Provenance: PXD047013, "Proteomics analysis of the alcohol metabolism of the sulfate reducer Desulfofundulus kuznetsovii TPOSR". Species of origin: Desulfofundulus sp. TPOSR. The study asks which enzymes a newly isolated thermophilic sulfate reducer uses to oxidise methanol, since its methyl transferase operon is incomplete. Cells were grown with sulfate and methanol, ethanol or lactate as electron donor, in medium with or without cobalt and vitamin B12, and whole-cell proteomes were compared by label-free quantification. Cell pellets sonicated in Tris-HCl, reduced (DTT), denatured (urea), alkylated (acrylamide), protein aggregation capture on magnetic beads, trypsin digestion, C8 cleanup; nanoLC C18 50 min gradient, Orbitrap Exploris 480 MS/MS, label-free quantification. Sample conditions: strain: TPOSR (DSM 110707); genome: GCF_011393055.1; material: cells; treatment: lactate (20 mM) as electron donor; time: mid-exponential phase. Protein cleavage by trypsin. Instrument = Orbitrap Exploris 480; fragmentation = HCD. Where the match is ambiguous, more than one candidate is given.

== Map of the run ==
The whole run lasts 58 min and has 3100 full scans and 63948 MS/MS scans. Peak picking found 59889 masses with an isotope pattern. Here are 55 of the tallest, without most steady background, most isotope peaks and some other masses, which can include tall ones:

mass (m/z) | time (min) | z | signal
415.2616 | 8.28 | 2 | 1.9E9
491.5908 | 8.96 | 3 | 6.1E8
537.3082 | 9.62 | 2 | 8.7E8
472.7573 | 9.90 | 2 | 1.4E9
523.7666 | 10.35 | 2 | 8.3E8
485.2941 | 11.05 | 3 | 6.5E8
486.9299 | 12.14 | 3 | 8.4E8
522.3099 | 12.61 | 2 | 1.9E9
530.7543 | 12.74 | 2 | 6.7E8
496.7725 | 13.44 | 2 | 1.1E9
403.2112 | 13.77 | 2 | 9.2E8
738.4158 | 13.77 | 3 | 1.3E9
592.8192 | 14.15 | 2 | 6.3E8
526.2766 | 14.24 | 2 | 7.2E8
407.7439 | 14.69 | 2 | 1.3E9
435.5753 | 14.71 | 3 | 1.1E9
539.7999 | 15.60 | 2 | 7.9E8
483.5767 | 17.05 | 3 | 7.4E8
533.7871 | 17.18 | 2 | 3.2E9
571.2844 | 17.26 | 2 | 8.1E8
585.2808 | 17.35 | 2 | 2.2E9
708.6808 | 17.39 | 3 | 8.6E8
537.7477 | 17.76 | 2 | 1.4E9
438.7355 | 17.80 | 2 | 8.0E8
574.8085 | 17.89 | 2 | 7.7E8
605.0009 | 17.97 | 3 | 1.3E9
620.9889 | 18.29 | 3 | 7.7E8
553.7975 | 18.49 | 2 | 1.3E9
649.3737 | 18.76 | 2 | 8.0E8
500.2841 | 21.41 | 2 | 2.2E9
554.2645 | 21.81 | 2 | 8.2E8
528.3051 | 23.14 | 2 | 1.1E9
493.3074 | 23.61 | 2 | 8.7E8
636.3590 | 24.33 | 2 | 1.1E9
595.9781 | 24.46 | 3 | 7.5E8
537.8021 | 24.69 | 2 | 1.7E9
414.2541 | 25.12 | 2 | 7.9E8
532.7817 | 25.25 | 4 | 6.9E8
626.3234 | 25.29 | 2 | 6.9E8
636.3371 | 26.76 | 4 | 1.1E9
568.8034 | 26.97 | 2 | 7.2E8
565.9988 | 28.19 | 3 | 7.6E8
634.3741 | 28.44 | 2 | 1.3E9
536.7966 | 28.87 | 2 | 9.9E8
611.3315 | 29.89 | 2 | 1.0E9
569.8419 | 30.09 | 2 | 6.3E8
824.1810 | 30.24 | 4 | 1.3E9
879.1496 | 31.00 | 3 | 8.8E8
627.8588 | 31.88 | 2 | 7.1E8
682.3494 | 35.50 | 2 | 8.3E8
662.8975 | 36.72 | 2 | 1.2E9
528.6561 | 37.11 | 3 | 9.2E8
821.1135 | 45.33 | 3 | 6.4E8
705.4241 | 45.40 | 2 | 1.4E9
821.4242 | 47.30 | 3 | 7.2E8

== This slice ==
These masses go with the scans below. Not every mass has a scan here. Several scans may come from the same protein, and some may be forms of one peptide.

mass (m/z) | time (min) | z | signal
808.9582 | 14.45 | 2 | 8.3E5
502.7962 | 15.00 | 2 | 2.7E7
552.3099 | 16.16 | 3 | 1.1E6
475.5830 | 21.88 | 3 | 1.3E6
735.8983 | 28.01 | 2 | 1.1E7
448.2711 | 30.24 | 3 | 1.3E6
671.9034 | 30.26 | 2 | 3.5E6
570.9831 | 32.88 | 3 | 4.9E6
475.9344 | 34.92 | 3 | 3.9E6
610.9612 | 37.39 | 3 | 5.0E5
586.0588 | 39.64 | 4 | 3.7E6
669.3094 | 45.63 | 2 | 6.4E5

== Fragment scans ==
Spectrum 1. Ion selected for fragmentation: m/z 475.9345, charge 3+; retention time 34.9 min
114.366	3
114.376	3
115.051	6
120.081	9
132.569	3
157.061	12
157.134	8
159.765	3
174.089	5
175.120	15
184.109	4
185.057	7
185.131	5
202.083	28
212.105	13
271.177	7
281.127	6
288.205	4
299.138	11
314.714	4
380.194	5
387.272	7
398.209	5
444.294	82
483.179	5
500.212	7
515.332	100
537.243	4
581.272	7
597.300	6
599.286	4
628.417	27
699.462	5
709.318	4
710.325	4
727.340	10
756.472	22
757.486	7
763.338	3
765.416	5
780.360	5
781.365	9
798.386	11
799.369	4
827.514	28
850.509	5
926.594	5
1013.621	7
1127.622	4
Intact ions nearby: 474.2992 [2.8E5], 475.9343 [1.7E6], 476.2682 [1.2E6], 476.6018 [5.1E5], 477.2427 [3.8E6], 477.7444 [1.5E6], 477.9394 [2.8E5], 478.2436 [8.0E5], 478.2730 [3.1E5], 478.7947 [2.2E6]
What each peak is: 157.134 -> int AL-CO, 174.089 -> a2+, 175.120 -> y1+, 184.109 -> int NP-CO, 185.057 -> b2-NH3+, 185.131 -> int AL, 202.083 -> b2+, 212.105 -> int NP, 271.177 -> y2-NH3+, 281.127 -> b3-H2O+, 288.205 -> y2+, 299.138 -> b3+, 314.714 -> y6++, 387.272 -> y3+, 444.294 -> y4+, 483.179 -> b5-NH3+, 500.212 -> b5+, 515.332 -> y5+, 581.272 -> b6-H2O+, 599.286 -> b6+, 628.417 -> y6+, 699.462 -> y7+, 709.318 -> b8-H2O+, 727.340 -> b8+, 756.472 -> y8+, 780.360 -> b9-H2O+, 798.386 -> b9+, 827.514 -> y9+, 926.594 -> y10+, 1013.621 -> y11+
Call: SNPNSVAGALAGVLR - 0.99
From: Stage V sporulation protein SpoVS (spoVS, A0A6N7ITH4, Desulfofundulus thermobenzoicus)

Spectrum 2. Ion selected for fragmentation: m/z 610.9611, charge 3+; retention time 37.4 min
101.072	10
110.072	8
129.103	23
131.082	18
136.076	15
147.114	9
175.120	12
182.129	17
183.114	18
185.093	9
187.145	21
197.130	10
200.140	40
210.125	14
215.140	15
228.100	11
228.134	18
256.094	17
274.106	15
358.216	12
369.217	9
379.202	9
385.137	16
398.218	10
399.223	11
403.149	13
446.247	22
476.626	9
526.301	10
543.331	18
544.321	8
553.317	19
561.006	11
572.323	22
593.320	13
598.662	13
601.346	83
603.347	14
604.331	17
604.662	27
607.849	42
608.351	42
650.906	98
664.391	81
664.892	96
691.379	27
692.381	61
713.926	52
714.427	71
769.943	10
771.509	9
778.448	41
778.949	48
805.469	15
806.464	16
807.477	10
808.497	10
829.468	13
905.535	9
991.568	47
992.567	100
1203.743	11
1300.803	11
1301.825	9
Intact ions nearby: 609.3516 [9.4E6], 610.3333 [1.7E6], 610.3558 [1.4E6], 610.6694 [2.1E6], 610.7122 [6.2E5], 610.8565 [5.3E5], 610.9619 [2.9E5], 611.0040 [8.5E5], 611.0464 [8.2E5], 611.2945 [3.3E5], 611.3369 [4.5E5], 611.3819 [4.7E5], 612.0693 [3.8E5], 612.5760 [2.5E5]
What each peak is: -
Call: unknown

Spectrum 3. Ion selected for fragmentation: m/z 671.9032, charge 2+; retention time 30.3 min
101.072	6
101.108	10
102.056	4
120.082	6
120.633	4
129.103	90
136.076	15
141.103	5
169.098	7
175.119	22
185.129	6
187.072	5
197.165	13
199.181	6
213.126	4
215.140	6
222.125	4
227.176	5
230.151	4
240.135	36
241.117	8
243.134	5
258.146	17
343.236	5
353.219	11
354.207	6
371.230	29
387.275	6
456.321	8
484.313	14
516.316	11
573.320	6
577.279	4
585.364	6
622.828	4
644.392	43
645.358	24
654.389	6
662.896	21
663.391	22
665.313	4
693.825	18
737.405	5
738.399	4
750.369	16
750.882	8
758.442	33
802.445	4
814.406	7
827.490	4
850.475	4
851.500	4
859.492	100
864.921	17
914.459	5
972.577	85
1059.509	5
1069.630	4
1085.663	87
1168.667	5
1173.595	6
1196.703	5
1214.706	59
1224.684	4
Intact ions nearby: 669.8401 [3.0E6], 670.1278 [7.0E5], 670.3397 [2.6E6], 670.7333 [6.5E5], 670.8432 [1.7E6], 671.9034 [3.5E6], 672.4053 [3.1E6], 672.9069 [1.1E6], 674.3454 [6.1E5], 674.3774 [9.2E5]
What each peak is: 101.108 -> a1+, 102.056 -> imm. E, 175.119 -> y1+, 199.181 -> int IL-CO, 215.140 -> int LT, 227.176 -> int IL, 230.151 -> a2+, 240.135 -> b2-H2O+, 241.117 -> b2-NH3+, 243.134 -> int EI, 258.146 -> b2+, 343.236 -> a3+, 353.219 -> b3-H2O+, 354.207 -> b3-NH3+, 371.230 -> b3+, 387.275 -> y3+, 456.321 -> a4+, 484.313 -> b4+, 516.316 -> y4+, 585.364 -> b5+, 645.358 -> y5+, 662.896 -> parent-H2O++, 663.391 -> parent-NH3++, 758.442 -> y6+, 827.490 -> b7+, 859.492 -> y7+, 972.577 -> y8+, 1085.663 -> y9+, 1196.703 -> y10-H2O+, 1214.706 -> y10+
Call: KEILTLEEIVR - 0.99
From: GTP 3',8-cyclase (moaA, A0A1M6ACG8, Desulfofundulus thermosubterraneus)

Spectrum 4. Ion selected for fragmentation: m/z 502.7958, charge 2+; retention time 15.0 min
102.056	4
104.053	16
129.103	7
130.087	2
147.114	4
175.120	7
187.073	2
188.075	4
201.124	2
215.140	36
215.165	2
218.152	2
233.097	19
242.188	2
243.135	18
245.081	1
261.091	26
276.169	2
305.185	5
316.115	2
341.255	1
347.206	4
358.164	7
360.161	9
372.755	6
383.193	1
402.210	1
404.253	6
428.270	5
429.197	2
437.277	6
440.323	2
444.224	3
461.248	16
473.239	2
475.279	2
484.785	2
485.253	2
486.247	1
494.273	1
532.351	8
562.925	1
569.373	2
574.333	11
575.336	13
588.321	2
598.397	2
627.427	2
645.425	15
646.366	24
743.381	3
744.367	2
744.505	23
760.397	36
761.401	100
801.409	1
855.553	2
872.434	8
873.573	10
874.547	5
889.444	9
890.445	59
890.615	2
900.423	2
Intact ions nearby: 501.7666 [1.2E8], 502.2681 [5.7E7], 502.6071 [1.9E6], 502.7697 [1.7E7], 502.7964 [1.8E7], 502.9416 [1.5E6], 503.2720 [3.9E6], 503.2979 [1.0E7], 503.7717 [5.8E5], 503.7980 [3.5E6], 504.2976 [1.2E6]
What each peak is: 102.056 -> imm. E, 104.053 -> imm. M, 129.103 -> y1-H2O+, 130.087 -> y1-NH3+, 147.114 -> y1+, 201.124 -> y2-NH3+, 218.152 -> y2+, 233.097 -> a2+, 261.091 -> b2+, 305.185 -> y3+, 341.255 -> int VLK, 360.161 -> b3+, 372.755 -> y7++, 404.253 -> y4+, 428.270 -> y8-H2O++, 437.277 -> y8++, 440.323 -> int VLKV, 473.239 -> b4+, 532.351 -> y5+, 627.427 -> y6-H2O+, 645.425 -> y6+, 744.505 -> y7+
Call: MEVLKVSAK - 0.99
From: Stage V sporulation protein SpoVS (spoVS, A0A6N7ITH4, Desulfofundulus thermobenzoicus)
Probable co-eluting peptide: IEDALNATR, 2+, precursor 501.76. Ions: 175.120 -> y1+, 243.135 -> b2+, 276.169 -> y2+, 347.206 -> y3+, 358.164 -> b3+, 461.248 -> y4+, 574.333 -> y5+, 760.397 -> y7+, 889.444 -> y8+

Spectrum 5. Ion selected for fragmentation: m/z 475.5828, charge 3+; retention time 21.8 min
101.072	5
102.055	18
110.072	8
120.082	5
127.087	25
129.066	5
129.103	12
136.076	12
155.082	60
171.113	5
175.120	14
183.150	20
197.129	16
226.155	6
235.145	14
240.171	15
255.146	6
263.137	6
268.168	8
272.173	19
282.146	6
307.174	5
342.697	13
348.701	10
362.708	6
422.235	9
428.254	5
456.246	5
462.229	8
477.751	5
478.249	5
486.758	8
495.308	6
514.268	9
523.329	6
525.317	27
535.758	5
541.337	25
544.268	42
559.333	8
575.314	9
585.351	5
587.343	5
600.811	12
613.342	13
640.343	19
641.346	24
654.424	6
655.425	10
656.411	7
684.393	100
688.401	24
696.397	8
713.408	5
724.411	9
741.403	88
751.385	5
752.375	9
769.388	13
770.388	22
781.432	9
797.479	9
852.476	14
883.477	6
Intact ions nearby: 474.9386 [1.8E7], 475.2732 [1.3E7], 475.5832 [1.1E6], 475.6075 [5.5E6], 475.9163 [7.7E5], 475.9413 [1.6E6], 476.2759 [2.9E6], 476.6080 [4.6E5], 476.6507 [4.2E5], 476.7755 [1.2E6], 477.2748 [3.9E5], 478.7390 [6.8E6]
What each peak is: 101.072 -> imm. Q, 102.055 -> imm. E, 110.072 -> imm. H, 120.082 -> imm. F, 175.120 -> y1+, 197.129 -> a2+, 348.701 -> y5++, 422.235 -> y6++, 477.751 -> y7-H2O++, 478.249 -> y7-NH3++, 486.758 -> y7++, 535.758 -> y8-NH3++, 544.268 -> y8++, 559.333 -> y4+, 600.811 -> y9++, 696.397 -> y5+
Call: (pyro)-QIIDEFHQKQR - 0.99
From: Cell fate regulator YlbF, YheA/YmcA/DUF963 family (Controls sporulation, competence, biofilm development) (SAMN02745219_00453, A0A1M6BMU0, Desulfofundulus thermosubterraneus)

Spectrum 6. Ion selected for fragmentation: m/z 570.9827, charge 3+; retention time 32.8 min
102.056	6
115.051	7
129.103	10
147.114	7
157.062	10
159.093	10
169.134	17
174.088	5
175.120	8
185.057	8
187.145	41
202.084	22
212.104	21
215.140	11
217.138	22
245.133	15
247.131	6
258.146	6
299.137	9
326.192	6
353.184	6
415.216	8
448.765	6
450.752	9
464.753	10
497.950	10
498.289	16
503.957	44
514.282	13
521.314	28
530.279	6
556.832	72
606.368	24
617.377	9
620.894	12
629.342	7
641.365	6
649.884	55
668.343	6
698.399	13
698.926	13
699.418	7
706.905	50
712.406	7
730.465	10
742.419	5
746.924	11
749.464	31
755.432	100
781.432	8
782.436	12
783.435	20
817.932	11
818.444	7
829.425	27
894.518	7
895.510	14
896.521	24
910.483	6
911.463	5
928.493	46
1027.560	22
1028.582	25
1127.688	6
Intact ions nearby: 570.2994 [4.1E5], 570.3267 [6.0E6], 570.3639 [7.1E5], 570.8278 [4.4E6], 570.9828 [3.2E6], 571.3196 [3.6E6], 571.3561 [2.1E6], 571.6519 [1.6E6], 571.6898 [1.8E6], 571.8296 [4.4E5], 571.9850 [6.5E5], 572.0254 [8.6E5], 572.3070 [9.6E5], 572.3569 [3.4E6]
Relative to scan 1, the neutral mass is about 285.14 Da heavier. Shared peaks include that scan's b2+, b3+ and y1+.
What each peak is: 102.056 -> imm. E, 174.088 -> a2+, 175.120 -> y1+, 185.057 -> b2-NH3+, 202.084 -> b2+, 212.104 -> int NP, 258.146 -> int SVA, 299.137 -> b3+, 503.957 -> y15+++, 521.314 -> y10++, 556.832 -> y11++, 606.368 -> y12++, 641.365 -> y13-NH3++, 649.884 -> y13++, 698.399 -> y14-NH3++, 706.905 -> y14++, 746.924 -> y15-NH3++, 755.432 -> y15++, 911.463 -> b10+
Call: SNPNSVAGALAGVLRER - 0.99
From: Stage V sporulation protein SpoVS (spoVS, A0A6N7ITH4, Desulfofundulus thermobenzoicus)

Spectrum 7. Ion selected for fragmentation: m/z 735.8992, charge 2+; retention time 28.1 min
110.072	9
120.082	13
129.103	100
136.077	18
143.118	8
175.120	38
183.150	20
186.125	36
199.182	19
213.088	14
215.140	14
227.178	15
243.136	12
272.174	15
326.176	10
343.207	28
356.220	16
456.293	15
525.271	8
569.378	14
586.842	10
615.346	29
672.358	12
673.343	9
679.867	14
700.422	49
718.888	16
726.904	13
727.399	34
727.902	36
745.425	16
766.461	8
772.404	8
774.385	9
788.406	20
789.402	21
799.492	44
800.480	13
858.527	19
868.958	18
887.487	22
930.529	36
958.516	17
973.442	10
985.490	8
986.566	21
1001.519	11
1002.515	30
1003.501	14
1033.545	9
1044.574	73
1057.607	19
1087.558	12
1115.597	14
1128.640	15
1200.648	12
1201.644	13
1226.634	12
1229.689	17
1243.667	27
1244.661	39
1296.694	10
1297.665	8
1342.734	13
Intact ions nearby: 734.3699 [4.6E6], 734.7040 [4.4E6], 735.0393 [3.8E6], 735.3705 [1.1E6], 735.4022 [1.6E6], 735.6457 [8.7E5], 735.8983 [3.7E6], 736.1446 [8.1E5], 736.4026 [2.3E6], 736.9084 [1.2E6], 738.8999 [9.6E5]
What each peak is: 175.120 -> y1+, 726.904 -> parent-H2O++, 727.399 -> parent-NH3++, 727.902 -> parent-NH3++ M+1, 788.406 -> y6+, 887.487 -> y7+, 958.516 -> y8+, 1087.558 -> y9+, 1200.648 -> y10+, 1201.644 -> y10+ M+1, 1296.694 -> b12+
Call: GGRLEAVWQGIER - 0.90
From: GTP 3',8-cyclase (moaA, A0A1M6ACG8, Desulfofundulus thermosubterraneus)

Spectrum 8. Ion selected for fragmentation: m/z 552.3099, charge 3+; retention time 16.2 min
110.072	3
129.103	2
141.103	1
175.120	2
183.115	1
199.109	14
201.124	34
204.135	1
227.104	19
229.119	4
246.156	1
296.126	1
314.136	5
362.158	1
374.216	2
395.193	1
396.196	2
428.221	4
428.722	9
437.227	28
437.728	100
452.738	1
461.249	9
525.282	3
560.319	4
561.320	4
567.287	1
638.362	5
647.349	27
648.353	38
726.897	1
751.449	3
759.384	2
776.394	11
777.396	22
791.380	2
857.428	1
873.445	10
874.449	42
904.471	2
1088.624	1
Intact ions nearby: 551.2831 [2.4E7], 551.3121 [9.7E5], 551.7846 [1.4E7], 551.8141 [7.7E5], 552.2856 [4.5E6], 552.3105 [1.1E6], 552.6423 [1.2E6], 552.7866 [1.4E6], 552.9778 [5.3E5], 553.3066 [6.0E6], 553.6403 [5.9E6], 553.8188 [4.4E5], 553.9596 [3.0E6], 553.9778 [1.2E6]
What each peak is: 110.072 -> imm. H, 129.103 -> y1-H2O+, 204.135 -> y2+, 396.196 -> y7++, 452.738 -> y8++, 525.282 -> b5+, 567.287 -> y5+, 638.362 -> b6+, 751.449 -> b7+, 791.380 -> y7+, 904.471 -> y8+, 1088.624 -> b10+
Call: GRPVDLIISHHPEGK - 0.90
From: a variant or close relative of Putative GTP cyclohydrolase 1 type 2, NIF3 family (SAMN02745219_01371, A0A1M6F5F7, Desulfofundulus thermosubterraneus)
Probable co-eluting peptide: DIPESVSQAR, 2+, precursor 551.28. Ions: 175.120 -> y1+, 229.119 -> b2+, 246.156 -> y2+, 374.216 -> y3+, 461.249 -> y4+, 560.319 -> y5+, 647.349 -> y6+, 776.394 -> y7+, 873.445 -> y8+

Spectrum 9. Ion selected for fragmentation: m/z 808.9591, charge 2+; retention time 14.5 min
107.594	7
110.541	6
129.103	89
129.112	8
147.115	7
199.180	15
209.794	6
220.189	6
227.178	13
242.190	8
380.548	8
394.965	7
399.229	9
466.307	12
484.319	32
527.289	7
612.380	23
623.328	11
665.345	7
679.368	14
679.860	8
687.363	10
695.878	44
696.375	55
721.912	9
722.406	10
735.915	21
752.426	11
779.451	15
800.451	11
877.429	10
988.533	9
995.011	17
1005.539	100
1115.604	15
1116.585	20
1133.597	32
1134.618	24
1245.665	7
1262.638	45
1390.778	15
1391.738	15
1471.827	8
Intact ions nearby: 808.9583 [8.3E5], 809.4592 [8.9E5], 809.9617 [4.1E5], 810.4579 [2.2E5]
What each peak is: 129.103 -> y1-H2O+, 147.115 -> y1+, 199.180 -> a2+, 227.178 -> b2+, 242.190 -> int LK, 466.307 -> b4-H2O+, 484.319 -> b4+, 612.380 -> b5+, 687.363 -> y11-NH3++, 695.878 -> y11++, 696.375 -> y11++ M+1, 800.451 -> parent-NH3++, 1005.539 -> y8+, 1133.597 -> y9+, 1262.638 -> y10+
Call: LLKEQPEYK(ac)EAVK - 0.75
From: a variant or close relative of Putative GTP cyclohydrolase 1 type 2, NIF3 family (SAMN02745219_01371, A0A1M6F5F7, Desulfofundulus thermosubterraneus), if the peptide is right

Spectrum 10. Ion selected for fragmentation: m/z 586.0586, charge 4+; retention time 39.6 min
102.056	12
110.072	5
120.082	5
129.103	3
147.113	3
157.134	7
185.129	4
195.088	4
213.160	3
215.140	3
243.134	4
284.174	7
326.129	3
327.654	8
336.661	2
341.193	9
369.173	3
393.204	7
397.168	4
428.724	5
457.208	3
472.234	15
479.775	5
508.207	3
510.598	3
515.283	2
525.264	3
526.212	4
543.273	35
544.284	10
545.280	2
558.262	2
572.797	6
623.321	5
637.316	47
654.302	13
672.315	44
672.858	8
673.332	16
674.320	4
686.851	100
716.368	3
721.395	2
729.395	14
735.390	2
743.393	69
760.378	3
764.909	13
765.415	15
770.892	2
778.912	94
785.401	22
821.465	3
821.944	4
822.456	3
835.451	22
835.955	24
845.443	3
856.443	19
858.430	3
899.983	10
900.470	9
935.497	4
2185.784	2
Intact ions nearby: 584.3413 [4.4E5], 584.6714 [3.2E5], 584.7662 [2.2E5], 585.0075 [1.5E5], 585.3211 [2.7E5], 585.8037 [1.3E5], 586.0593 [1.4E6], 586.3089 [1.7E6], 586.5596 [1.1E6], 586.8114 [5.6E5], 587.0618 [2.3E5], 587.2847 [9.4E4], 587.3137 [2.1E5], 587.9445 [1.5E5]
What each peak is: 102.056 -> imm. E, 129.103 -> y1-H2O+, 147.113 -> y1+, 157.134 -> a2+, 185.129 -> b2+, 215.140 -> int EI-CO, 243.134 -> int EI, 686.851 -> y14++, 743.393 -> y15++, 778.912 -> y16++
Call: ALRDEISALAGARAEGRAEGEAK - 0.60
From: Rpn family recombination-promoting nuclease/putative transposase (GFC01_13555, A0A6N7IUP1, Desulfofundulus thermobenzoicus), if the peptide is right

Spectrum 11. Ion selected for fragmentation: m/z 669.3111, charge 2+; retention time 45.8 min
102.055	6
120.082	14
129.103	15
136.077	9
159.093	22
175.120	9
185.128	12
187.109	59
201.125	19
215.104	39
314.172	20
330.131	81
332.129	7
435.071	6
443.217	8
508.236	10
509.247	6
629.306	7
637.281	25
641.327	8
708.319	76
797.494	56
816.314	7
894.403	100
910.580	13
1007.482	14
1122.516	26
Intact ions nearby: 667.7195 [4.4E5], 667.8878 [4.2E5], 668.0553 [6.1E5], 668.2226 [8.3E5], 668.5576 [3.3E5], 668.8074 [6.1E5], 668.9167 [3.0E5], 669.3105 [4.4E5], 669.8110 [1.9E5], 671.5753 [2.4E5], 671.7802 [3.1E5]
What each peak is: -
Call: no peptide assigned
Part of the spectrum fits: DVDIWAEMMAR, 2+, precursor 668.81. Ions: 175.120 -> y1+, 215.104 -> b2+, 330.131 -> b3+, 443.217 -> b4+, 508.236 -> y4+, 637.281 -> y5+, 708.319 -> y6+, 1007.482 -> y8+

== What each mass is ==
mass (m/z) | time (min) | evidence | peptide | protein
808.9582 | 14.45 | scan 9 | LLKEQPEYK(ac)EAVK (uncertain) | a variant or close relative of Putative GTP cyclohydrolase 1 type 2, NIF3 family (A0A1M6F5F7), if the peptide is right
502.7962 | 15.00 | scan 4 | MEVLKVSAK | spoVS
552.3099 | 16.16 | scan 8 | GRPVDLIISHHPEGK | a variant or close relative of Putative GTP cyclohydrolase 1 type 2, NIF3 family (A0A1M6F5F7)
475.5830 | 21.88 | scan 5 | (pyro)-QIIDEFHQKQR | Cell fate regulator YlbF, YheA/YmcA/DUF963 family (Controls sporulation, competence, biofilm development) (A0A1M6BMU0)
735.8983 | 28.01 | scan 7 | GGRLEAVWQGIER | moaA
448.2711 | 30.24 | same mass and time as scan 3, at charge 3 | KEILTLEEIVR | moaA
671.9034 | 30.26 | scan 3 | KEILTLEEIVR | moaA
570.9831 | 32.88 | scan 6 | SNPNSVAGALAGVLRER | spoVS
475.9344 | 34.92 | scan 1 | SNPNSVAGALAGVLR | spoVS
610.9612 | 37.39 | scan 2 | not assigned | -
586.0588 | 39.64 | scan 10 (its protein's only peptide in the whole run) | ALRDEISALAGARAEGRAEGEAK (uncertain) | Rpn family recombination-promoting nuclease/putative transposase (A0A6N7IUP1), if the peptide is right (rests on one peptide)
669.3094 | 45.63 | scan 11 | not assigned | -

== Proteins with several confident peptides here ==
- Scans 1, 4 and 6: 3 peptides of Stage V sporulation protein SpoVS (spoVS, A0A6N7ITH4, Desulfofundulus thermobenzoicus). These scans cover residues 1-26 of its 86 residues.
- Scans 3 and 7: 2 peptides of GTP 3',8-cyclase (moaA, A0A1M6ACG8, Desulfofundulus thermosubterraneus). These scans cover residues 80-90 and 174-186 of its 367 residues.